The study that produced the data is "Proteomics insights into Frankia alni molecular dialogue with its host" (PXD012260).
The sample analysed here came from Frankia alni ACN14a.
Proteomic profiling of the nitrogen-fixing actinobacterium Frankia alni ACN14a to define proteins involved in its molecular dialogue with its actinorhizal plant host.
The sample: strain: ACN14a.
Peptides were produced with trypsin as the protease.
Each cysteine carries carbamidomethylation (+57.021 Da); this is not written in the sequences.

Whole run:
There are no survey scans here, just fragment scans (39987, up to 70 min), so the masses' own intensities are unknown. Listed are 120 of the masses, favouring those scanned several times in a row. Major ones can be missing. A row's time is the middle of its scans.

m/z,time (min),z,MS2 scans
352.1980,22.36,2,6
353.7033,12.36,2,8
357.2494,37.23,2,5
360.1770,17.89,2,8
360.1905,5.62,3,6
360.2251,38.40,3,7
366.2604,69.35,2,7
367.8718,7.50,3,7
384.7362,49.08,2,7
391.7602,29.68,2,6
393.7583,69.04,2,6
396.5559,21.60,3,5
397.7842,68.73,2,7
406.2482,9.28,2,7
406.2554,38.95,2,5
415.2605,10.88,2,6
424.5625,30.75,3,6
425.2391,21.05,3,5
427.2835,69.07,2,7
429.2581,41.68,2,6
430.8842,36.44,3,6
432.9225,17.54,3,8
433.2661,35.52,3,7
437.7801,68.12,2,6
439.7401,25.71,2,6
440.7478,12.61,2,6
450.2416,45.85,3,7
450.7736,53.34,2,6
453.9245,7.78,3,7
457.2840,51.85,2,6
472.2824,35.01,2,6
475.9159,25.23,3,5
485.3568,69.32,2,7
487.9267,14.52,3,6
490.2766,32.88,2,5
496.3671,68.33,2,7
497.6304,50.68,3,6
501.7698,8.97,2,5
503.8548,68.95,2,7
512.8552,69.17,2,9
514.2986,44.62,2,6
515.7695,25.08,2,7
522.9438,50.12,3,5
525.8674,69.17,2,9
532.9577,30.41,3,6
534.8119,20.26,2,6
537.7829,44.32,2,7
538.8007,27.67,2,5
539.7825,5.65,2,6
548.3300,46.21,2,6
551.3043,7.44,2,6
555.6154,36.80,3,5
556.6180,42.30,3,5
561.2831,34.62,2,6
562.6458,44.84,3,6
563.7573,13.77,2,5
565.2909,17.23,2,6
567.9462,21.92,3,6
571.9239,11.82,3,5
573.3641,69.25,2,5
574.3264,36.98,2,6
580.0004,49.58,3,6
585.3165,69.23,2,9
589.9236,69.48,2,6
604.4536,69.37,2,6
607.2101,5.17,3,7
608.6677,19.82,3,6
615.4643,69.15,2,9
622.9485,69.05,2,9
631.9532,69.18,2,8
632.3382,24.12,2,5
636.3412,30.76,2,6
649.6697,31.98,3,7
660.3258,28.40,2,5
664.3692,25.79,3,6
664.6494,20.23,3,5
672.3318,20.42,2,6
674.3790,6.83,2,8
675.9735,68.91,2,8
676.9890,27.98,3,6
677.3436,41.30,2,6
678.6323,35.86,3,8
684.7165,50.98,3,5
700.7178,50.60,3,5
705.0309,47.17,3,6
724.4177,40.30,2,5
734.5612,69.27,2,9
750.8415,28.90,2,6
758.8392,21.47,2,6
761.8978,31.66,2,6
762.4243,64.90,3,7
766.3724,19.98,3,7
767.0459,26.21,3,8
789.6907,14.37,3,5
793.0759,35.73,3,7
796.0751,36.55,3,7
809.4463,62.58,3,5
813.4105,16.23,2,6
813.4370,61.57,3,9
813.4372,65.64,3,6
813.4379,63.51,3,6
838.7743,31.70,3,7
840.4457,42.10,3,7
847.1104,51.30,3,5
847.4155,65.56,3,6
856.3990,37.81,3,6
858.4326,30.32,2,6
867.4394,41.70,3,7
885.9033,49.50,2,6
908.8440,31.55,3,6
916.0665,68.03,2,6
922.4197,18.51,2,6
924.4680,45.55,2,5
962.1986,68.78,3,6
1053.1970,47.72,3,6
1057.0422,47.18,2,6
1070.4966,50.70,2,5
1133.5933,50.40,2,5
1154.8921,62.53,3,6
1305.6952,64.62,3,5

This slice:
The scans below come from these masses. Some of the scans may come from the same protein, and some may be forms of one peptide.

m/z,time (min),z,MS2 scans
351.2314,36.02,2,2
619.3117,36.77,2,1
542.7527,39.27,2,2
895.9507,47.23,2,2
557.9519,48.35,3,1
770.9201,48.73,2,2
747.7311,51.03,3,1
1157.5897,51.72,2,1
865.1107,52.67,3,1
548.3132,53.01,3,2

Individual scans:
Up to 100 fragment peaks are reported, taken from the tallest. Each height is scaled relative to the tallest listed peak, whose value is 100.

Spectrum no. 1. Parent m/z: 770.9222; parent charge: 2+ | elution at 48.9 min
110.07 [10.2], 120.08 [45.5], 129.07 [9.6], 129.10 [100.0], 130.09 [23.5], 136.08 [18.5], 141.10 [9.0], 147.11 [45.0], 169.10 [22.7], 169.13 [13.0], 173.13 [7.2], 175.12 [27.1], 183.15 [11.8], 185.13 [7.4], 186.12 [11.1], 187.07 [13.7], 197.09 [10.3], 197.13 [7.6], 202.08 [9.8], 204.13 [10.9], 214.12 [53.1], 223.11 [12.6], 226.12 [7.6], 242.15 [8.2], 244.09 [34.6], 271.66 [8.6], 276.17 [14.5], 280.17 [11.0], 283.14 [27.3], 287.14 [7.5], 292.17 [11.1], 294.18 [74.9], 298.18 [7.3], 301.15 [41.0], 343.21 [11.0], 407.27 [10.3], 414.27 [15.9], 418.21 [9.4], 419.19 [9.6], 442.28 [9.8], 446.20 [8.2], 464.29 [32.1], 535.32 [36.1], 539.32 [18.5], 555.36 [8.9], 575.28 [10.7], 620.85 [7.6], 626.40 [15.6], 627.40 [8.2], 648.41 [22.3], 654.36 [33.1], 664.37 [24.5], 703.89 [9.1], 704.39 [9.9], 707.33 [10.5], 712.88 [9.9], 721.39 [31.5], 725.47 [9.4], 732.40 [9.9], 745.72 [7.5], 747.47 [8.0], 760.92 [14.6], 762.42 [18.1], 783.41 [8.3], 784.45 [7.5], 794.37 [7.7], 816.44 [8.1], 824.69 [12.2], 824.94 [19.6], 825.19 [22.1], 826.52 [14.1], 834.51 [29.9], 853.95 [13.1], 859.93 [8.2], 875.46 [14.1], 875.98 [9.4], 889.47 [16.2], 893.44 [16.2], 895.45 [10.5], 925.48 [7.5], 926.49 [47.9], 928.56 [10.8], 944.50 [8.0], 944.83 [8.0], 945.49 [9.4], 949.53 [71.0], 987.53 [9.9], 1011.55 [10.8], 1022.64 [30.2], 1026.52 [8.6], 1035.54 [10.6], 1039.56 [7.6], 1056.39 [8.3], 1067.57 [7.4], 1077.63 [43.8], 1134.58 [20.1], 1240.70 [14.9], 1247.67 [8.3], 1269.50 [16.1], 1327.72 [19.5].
Peak assignments: 120.08: imm F; 129.07: int. AG; 129.10: y1-H2O; 130.09: y1-NH3; 136.08: imm Y; 147.11: y1; 185.13: int. IA; 186.12: a2; 197.09: b2-NH3; 202.08: int. NS; 214.12: b2; 242.15: int. IAG; 276.17: y2-H2O; 283.14: b3-H2O; 292.17: int. YK; 294.18: y2; 301.15: b3; 407.27: y3; 446.20: b4-H2O; 464.29: y4; 535.32: y5; 539.32: y10++; 575.28: b5-NH3; 620.85: y11++; 648.41: y6; 664.37: y12++; 707.33: b6; 712.88: y13-NH3++; 721.39: y13++; 747.47: y7; 762.42: p-NH3++; 794.37: b7; 834.51: y8; 893.44: b8; 949.53: y9; 1077.63: y10; 1134.58: b11; 1240.70: y11; 1247.67: b12; 1327.72: y12
ID: VNSYKDSVIAGLFK, high, 99%
Source protein: Dihydrolipoyl dehydrogenase (lpdA, Q0RFF4)

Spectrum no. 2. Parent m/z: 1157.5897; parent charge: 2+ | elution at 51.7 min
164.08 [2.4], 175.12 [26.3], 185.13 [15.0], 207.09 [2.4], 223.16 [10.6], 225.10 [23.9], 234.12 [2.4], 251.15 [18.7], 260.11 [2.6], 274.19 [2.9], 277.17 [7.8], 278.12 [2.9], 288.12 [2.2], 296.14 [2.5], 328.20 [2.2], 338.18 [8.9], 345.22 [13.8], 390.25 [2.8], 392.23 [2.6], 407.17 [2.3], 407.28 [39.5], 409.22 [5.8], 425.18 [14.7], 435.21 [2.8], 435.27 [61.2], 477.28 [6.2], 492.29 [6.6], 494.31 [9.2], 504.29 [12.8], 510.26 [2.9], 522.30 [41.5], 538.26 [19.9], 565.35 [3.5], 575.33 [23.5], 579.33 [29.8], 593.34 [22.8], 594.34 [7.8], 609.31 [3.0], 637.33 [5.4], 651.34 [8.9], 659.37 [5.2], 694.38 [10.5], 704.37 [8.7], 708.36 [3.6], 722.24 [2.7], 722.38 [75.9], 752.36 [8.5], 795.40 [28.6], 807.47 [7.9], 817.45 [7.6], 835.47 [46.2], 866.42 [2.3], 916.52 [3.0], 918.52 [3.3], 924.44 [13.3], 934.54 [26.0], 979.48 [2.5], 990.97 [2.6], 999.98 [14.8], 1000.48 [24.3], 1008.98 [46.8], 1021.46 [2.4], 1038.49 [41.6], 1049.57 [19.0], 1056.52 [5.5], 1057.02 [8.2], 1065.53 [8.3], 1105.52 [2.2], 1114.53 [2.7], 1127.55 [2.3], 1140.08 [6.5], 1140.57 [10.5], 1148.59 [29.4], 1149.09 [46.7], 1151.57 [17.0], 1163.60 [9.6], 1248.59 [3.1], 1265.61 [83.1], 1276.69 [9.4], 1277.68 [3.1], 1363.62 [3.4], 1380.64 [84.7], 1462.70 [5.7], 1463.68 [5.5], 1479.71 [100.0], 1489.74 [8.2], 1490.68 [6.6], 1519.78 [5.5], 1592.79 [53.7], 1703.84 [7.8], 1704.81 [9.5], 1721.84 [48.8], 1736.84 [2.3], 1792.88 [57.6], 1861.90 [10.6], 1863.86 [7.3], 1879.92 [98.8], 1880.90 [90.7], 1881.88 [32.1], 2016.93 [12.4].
Peak assignments: 175.12: y1; 185.13: b2; 207.09: int. HS-H2O; 223.16: int. LH-CO; 225.10: int. HS; 251.15: int. LH; 278.12: int. HSA-H2O; 288.12: int. SAE; 296.14: int. HSA; 328.20: y3-NH3; 338.18: int. LHS; 345.22: y3; 407.28: a4; 409.22: int. LHSA; 425.18: int. HSAE; 435.27: b4; 492.29: y4; 494.31: a5; 504.29: b5-H2O; 522.30: b5; 565.35: a6; 575.33: b6-H2O; 579.33: y5; 593.34: b6; 704.37: b7-H2O; 708.36: y6; 722.38: b7; 795.40: y7; 807.47: a8; 817.45: b8-H2O; 835.47: b8; 916.52: b9-H2O; 924.44: y8; 934.54: b9; 999.98: y18-H2O++; 1000.48: y18-NH3++; 1008.98: y18++; 1021.46: y9-NH3; 1038.49: y9; 1049.57: b10; 1056.52: y19-H2O++; 1057.02: y19-NH3++; 1065.53: y19++; 1148.59: p-H2O++; 1149.09: p-NH3++; 1151.57: y10; 1163.60: b11; 1248.59: y11-NH3; 1265.61: y11; 1276.69: b12; 1363.62: y12-NH3; 1380.64: y12; 1462.70: y13-NH3; 1479.71: y13; 1519.78: b14; 1592.79: y14; 1703.84: y15-H2O; 1704.81: y15-NH3; 1721.84: y15; 1792.88: y16; 1861.90: y17-H2O; 1879.92: y17
ID: ALLHSAEIVDNINESESFGIR, high, 99%
Source protein: Dihydrolipoyl dehydrogenase (lpdA, Q0RFF4)

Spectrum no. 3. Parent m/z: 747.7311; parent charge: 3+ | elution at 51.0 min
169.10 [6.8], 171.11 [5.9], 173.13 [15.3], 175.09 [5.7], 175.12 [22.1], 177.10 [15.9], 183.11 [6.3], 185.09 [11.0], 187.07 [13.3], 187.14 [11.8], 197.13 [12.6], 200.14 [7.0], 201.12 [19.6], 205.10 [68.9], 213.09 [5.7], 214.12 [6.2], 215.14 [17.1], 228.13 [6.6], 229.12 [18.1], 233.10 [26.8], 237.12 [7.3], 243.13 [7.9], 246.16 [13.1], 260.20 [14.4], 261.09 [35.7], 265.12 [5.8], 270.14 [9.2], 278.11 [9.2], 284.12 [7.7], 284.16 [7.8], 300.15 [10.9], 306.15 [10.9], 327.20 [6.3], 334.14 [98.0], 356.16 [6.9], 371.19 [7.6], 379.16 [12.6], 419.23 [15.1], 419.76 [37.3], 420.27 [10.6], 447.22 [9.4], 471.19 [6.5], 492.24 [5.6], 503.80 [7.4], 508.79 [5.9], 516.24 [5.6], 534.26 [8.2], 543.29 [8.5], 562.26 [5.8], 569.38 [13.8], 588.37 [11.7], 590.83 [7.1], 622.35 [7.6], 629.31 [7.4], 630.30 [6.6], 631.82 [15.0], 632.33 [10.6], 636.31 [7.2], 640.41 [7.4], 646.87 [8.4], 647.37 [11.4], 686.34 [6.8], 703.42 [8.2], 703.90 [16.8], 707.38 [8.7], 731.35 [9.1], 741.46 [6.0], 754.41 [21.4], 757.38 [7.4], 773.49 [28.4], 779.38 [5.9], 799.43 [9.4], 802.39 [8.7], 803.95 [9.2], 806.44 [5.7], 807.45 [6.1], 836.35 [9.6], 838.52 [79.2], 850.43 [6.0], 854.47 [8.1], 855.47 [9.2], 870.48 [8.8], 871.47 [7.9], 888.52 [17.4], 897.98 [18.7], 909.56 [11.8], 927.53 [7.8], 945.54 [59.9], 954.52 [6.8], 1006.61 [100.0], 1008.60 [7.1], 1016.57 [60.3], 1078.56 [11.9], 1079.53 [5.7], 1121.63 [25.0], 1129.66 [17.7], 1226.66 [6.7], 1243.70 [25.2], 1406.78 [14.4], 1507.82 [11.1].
Peak assignments: 177.10: a2; 187.14: y3++; 205.10: b2; 260.20: y2; 300.15: int. GEI; 306.15: a3; 334.14: b3; 379.16: int. TYN; 419.23: a4; 447.22: b4; 492.24: int. TYNL; 508.79: y10++; 516.24: b5-H2O; 534.26: b5; 588.37: y5; 622.35: y12++; 754.41: y14++; 773.49: y7; 803.95: y15++; 854.47: y16++; 888.52: y8; 897.98: y17++; 927.53: y9-H2O; 945.54: y9; 954.52: y18++; 1016.57: y10; 1129.66: y11; 1226.66: y12-NH3; 1243.70: y12; 1406.78: y13; 1507.82: y14
ID: FGEISTVTYNLAGN[Deamidated]GKSQILK, high, 99%
Source protein: Dihydrolipoyl dehydrogenase (lpdA, Q0RFF4)

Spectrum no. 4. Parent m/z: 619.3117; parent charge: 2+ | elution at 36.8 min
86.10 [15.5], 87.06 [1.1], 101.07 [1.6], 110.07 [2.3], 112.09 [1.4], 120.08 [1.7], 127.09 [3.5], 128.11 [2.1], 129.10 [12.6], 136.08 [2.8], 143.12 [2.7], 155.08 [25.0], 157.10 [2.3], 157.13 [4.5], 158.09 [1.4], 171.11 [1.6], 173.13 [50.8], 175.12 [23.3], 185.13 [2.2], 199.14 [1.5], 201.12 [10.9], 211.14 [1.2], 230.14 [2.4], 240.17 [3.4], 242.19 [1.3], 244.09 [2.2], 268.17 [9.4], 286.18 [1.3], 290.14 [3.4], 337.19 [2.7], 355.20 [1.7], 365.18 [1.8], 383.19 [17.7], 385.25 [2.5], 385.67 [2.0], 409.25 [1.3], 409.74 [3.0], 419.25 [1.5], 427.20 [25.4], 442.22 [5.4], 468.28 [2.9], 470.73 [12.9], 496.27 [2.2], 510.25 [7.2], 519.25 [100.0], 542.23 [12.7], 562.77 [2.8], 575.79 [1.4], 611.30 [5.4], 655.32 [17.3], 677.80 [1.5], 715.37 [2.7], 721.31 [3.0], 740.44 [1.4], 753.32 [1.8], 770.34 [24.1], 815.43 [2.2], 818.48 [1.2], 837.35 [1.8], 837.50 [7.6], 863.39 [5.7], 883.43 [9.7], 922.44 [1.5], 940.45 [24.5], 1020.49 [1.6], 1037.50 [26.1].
Peak assignments: 86.10: imm L/I; 110.07: imm H; 112.09: imm R-NH3; 127.09: int. PG-CO; 143.12: int. GL-CO; 155.08: int. PG; 158.09: y1-NH3; 171.11: int. GL; 173.13: a2; 175.12: y1; 201.12: b2; 211.14: int. LP; 268.17: int. LPG; 290.14: y2; 337.19: b4-H2O; 355.20: b4; 383.19: int. PGLD; 385.67: y6++; 427.20: y3; 442.22: y7++; 468.28: b5; 470.73: y8++; 496.27: int. PGLDI; 510.25: y9-H2O++; 519.25: y9++; 542.23: y4; 575.79: y10++; 611.30: int. PGLDID; 655.32: y5; 753.32: y6-NH3; 770.34: y6; 883.43: y7; 922.44: y8-H2O; 940.45: y8; 1037.50: y9
ID: SLPGLDIDHDR, high, 99%
Source protein: Dihydrolipoyl dehydrogenase (lpdA, Q0RFF4)

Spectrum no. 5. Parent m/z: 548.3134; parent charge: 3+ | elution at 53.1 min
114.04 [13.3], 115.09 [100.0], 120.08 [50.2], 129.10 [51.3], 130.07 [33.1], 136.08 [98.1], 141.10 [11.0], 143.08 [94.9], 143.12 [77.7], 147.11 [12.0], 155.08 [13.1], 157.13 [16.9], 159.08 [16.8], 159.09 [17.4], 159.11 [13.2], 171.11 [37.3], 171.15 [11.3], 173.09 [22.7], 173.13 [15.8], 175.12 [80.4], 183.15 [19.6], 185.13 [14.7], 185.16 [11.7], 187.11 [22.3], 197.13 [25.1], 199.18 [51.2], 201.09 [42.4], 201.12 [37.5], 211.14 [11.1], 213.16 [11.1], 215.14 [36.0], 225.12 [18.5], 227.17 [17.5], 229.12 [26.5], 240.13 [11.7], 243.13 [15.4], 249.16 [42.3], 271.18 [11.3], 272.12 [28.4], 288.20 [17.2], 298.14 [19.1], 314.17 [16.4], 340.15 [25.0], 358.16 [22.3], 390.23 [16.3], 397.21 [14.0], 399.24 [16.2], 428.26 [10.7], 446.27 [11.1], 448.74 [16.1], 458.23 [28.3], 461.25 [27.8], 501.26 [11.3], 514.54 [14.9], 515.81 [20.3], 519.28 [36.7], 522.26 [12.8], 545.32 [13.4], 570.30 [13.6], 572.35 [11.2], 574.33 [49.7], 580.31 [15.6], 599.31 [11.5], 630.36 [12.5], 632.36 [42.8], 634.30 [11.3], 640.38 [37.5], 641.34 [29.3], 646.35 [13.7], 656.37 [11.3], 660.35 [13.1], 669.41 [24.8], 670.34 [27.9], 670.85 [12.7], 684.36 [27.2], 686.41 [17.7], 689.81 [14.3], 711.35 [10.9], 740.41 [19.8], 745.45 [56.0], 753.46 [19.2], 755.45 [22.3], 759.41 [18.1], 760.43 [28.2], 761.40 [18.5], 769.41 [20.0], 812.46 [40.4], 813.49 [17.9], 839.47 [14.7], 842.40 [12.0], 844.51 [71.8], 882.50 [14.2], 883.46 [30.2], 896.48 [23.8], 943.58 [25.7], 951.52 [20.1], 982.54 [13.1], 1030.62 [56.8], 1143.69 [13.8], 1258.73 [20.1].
Peak assignments: 115.09: a2; 129.10: y1-H2O; 143.08: b2; 147.11: y1; 187.11: y3-NH3++; 272.12: b3; 314.17: int. AEL; 340.15: int. ELD-H2O; 358.16: int. ELD; 390.23: y3; 501.26: y4-H2O; 515.81: y9++; 519.28: y4; 572.35: y10++; 632.36: y5; 686.41: y12++; 740.41: b14-NH3++; 745.45: y6; 844.51: y7; 943.58: y8; 1030.62: y9; 1143.69: y10; 1258.73: y11
ID: AAELDLSVVLIEKDK, high, 99%
Source protein: Dihydrolipoyl dehydrogenase (lpdA, Q0RFF4)

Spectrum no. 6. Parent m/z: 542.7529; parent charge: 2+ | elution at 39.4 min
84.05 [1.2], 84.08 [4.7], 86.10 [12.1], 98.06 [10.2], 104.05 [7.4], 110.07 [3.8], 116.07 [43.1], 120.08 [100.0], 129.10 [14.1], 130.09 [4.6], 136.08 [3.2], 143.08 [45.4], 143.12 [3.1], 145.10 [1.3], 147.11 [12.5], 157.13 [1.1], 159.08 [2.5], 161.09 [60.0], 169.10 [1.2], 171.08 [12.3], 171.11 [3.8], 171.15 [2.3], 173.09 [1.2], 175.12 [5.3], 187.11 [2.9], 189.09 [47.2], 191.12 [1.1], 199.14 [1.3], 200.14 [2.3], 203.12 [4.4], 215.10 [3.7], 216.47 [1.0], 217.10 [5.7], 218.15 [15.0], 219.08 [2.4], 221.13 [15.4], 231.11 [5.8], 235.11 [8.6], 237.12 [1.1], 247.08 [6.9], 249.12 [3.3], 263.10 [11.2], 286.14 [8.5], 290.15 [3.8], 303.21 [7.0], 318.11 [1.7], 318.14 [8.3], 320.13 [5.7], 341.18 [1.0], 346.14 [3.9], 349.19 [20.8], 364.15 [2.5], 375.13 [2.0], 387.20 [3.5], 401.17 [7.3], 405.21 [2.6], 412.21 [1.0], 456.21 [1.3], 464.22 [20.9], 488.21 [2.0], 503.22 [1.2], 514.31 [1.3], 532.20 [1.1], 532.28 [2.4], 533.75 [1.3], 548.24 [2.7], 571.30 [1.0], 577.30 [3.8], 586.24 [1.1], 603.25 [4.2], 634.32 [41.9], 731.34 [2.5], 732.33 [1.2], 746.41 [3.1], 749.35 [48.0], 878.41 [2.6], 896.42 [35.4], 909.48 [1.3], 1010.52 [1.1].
Peak assignments: 84.08: imm K-NH3; 86.10: imm L/I; 104.05: imm M; 120.08: imm F; 129.10: y1-H2O; 130.09: y1-NH3; 143.12: int. GI-CO; 147.11: y1; 161.09: a2; 171.08: b2-H2O; 171.11: int. GI; 189.09: b2; 200.14: y2-H2O; 218.15: y2; 219.08: int. DM-CO; 221.13: int. TF-CO; 231.11: int. TF-H2O; 235.11: int. FD-CO; 247.08: int. DM; 249.12: int. TF; 263.10: int. FD; 286.14: int. DGI; 318.11: int. DMA; 318.14: b3-H2O; 320.13: int. FDG; 349.19: y3; 364.15: int. TFD; 401.17: int. DGID; 464.22: y4; 533.75: p-H2O++; 577.30: y5; 634.32: y6; 731.34: y7-H2O; 732.33: y7-NH3; 749.35: y7; 878.41: y8-H2O; 896.42: y8
ID: STFDGIDMAK, high, 99%
Source protein: Dihydrolipoyl dehydrogenase (lpdA, Q0RFF4)
Apparently also in the isolation window: VDMVVATYTINDKR (3+, m/z 542.28): 175.12: y1; 215.10: b2; 303.21: y2; 346.14: b3; 532.28: y4; 746.41: y6; 909.48: y7

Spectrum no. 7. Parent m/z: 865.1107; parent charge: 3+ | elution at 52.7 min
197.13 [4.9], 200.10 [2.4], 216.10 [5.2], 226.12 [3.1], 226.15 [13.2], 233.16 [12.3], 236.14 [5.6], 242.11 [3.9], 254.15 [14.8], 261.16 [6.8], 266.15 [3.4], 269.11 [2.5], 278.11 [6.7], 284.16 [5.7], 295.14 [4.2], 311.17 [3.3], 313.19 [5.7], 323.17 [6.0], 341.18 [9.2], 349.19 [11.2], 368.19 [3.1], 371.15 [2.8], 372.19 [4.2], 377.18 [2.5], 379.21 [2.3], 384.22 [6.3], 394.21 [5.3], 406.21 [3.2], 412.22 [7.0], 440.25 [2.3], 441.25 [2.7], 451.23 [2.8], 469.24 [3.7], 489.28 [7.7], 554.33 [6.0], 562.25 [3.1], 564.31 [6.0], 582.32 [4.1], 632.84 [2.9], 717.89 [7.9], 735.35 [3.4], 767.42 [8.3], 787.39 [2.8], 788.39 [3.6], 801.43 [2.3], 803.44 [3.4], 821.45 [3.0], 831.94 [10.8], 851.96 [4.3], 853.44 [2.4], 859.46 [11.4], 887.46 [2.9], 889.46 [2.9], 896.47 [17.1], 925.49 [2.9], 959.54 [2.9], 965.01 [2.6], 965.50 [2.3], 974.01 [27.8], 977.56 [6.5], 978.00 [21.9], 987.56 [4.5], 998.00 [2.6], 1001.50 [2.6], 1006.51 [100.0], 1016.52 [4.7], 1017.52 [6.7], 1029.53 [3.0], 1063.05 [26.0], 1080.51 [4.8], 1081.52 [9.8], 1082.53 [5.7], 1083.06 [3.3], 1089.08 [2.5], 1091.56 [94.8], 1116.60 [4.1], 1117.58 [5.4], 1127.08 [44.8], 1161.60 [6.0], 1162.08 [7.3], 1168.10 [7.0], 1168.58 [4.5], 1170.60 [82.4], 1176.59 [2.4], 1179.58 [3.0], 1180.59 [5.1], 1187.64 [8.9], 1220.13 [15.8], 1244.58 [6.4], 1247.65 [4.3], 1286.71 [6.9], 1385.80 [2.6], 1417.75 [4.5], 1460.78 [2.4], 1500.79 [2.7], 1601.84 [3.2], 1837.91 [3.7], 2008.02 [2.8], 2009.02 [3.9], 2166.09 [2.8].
Peak assignments: 197.13: int. PV; 216.10: int. SAG; 226.15: a3; 236.14: b3-H2O; 254.15: b3; 266.15: int. PVS-H2O; 284.16: int. PVS; 313.19: a4; 323.17: b4-H2O; 341.18: b4; 372.19: y3-NH3; 384.22: a5; 394.21: b5-H2O; 412.22: b5; 441.25: a6; 451.23: b6-H2O; 469.24: b6; 489.28: y8++; 554.33: a7; 564.31: b7-H2O; 582.32: b7; 632.84: y11++; 717.89: y13++; 767.42: y14++; 803.44: y7-H2O; 821.45: y7; 831.94: y15++; 887.46: y16-H2O++; 896.47: y16++; 959.54: y8-H2O; 977.56: y8; 978.00: y17++; 998.00: y18-NH3++; 1006.51: y18++; 1063.05: y19++; 1091.56: y20++; 1127.08: y21++; 1161.60: y22-H2O++; 1162.08: y22-NH3++; 1170.60: y22++; 1220.13: y23++; 1247.65: y11-NH3; 1417.75: y13-NH3
ID: GPVSAGLGYEEVGIATDRGYVLVDR, high, 99%
Source protein: Dihydrolipoyl dehydrogenase (lpdA, Q0RFF4)

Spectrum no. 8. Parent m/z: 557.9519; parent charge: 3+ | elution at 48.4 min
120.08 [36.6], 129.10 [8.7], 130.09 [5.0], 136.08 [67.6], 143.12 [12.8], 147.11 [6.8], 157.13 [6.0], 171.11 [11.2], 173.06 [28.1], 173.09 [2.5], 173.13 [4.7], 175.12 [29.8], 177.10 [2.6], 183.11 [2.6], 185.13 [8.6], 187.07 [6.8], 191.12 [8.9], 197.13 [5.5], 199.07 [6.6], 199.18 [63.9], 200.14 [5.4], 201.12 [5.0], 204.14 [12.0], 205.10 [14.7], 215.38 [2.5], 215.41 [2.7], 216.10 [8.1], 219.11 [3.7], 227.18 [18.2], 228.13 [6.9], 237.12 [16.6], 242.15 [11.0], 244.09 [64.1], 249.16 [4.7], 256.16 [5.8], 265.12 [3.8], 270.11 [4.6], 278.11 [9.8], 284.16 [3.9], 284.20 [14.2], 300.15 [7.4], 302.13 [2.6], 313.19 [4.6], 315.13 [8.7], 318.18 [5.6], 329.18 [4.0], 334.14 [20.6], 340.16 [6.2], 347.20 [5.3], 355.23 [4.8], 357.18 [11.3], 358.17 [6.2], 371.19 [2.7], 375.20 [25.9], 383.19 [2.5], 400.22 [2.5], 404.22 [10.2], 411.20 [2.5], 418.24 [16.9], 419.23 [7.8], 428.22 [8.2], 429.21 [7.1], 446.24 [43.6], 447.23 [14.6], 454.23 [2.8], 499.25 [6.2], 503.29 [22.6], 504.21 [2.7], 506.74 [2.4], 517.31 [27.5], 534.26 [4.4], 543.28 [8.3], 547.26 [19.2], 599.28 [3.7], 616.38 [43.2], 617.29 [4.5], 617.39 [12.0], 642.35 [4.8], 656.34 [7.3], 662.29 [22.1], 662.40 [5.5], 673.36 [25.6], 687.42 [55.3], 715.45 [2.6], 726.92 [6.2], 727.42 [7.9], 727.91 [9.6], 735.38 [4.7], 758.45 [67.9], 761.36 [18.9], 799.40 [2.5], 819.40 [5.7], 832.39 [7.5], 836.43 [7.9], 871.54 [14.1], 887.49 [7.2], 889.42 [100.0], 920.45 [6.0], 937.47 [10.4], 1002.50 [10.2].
Peak assignments: 120.08: imm F; 129.10: y1-H2O; 130.09: y1-NH3; 136.08: imm Y; 147.11: y1; 177.10: a2; 204.14: y2; 205.10: b2; 242.15: int. LAG; 318.18: y3; 334.14: b3; 358.17: y4-NH3; 375.20: y4; 419.23: a4; 429.21: b4-H2O; 446.24: y5; 447.23: b4; 534.26: b5; 617.29: b6-H2O; 656.34: y7-NH3; 673.36: y7; 819.40: y8-NH3; 836.43: y8; 920.45: y9-NH3; 937.47: y9
ID: FGEISTVTYNLAGNGK isolated at M+1, high, 99%
Source protein: Dihydrolipoyl dehydrogenase (lpdA, Q0RFF4)

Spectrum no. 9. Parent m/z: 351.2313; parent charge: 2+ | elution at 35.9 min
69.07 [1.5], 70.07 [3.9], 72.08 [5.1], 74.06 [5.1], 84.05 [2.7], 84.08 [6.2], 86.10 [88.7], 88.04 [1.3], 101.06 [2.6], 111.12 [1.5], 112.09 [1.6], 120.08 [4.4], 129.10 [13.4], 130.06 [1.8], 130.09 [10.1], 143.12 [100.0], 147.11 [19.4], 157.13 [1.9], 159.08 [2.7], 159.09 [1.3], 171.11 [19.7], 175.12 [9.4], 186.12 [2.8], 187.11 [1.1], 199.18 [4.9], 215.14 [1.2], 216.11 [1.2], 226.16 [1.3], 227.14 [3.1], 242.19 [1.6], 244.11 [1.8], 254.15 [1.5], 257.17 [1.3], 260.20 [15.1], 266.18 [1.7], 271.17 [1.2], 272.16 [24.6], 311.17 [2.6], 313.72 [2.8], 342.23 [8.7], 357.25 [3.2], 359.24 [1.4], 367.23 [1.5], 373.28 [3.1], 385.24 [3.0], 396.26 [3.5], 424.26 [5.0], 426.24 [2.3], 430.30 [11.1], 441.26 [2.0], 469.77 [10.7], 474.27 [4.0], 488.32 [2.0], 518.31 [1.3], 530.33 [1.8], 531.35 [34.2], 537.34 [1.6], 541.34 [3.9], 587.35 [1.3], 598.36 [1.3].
Peak assignments: 74.06: imm T; 84.08: imm K-NH3; 86.10: imm L/I; 129.10: y1-H2O; 130.09: y1-NH3; 143.12: a2; 147.11: y1; 159.08: int. TG; 171.11: b2; 215.14: int. LT; 242.19: y2-H2O; 254.15: b3-H2O; 257.17: y5-H2O++; 260.20: y2; 266.18: y5++; 272.16: b3; 311.17: b4-H2O; 313.72: y6-H2O++; 342.23: p-H2O++; 373.28: y3; 385.24: int. LTGL; 424.26: b5-H2O; 430.30: y4; 531.35: y5; 537.34: b6-H2O
ID: GLTGLIK, high, 98%
Source protein: Dihydrolipoyl dehydrogenase (lpdA, Q0RFF4)

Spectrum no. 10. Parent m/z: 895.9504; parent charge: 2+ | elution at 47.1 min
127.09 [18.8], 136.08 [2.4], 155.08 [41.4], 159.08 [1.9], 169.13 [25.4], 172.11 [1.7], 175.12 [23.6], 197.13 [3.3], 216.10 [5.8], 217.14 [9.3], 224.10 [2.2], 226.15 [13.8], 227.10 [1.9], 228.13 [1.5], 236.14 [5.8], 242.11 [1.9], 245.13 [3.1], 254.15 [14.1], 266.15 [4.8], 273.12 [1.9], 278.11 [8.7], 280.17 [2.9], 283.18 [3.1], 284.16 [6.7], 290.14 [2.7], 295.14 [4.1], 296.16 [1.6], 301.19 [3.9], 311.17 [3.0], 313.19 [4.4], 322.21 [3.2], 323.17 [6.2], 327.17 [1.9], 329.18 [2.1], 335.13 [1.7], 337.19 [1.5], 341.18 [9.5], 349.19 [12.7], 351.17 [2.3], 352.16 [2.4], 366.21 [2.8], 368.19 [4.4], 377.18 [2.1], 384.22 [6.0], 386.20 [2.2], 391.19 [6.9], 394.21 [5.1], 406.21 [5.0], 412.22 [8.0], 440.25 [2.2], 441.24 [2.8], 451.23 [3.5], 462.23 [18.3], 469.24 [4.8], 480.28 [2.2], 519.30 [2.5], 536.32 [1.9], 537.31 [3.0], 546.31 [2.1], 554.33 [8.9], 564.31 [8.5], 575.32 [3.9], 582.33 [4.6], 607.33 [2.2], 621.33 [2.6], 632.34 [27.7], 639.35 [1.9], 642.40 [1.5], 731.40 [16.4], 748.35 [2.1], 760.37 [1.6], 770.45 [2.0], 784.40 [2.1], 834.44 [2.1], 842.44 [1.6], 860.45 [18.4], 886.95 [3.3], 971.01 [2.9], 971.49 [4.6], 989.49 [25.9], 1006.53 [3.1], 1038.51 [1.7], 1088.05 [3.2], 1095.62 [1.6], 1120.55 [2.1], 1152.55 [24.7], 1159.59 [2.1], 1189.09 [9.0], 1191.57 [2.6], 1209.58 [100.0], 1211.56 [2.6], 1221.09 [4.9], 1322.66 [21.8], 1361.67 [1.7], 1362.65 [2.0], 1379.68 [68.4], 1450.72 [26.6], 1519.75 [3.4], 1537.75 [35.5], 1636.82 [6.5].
Relative to scan 7, the neutral mass is about 802.42 Da lighter. The peaks in common include scan 7's b3, b4, b5, b6 and b7.
Peak assignments: 127.09: a2; 136.08: imm Y; 155.08: b2; 159.08: int. SA; 169.13: int. PV-CO; 175.12: y1; 197.13: int. PV; 216.10: int. SAG; 226.15: a3; 228.13: int. GLG; 236.14: b3-H2O; 254.15: b3; 266.15: int. PVS-H2O; 273.12: y2-NH3; 284.16: int. PVS; 290.14: y2; 313.19: a4; 323.17: b4-H2O; 329.18: int. SAGL; 341.18: b4; 384.22: a5; 391.19: y3; 394.21: b5-H2O; 412.22: b5; 441.24: a6; 451.23: b6-H2O; 462.23: y4; 469.24: b6; 554.33: a7; 564.31: b7-H2O; 575.32: y5; 582.33: b7; 621.33: b8-H2O; 632.34: y6; 639.35: b8; 731.40: y7; 760.37: y15-H2O++; 784.40: b9-H2O; 842.44: y8-H2O; 860.45: y8; 886.95: p-H2O++; 989.49: y9; 1152.55: y10; 1191.57: y11-H2O; 1209.58: y11; 1322.66: y12; 1361.67: y13-H2O; 1362.65: y13-NH3; 1379.68: y13; 1450.72: y14; 1519.75: y15-H2O; 1537.75: y15; 1636.82: y16
ID: GPVSAGLGYEEVGIATDR, high, 99%
Source protein: Dihydrolipoyl dehydrogenase (lpdA, Q0RFF4)

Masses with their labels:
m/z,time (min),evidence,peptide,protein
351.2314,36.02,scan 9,GLTGLIK,lpdA
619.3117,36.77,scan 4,SLPGLDIDHDR,lpdA
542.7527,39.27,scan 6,STFDGIDMAK,lpdA
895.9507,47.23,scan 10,GPVSAGLGYEEVGIATDR,lpdA
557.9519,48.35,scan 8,FGEISTVTYNLAGNGK isolated at M+1,lpdA
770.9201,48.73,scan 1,VNSYKDSVIAGLFK,lpdA
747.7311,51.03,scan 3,FGEISTVTYNLAGN[Deamidated]GKSQILK,lpdA
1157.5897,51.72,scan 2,ALLHSAEIVDNINESESFGIR,lpdA
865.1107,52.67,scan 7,GPVSAGLGYEEVGIATDRGYVLVDR,lpdA
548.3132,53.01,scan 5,AAELDLSVVLIEKDK,lpdA

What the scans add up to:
- Scans 1, 2, 3, 4, 5, 6, 7, 8, 9 and 10: 10 peptides of Dihydrolipoyl dehydrogenase (lpdA, Q0RFF4). These scans cover residues 27-41, 56-107, 148-158, 268-292 and 365-385 of its 460 residues.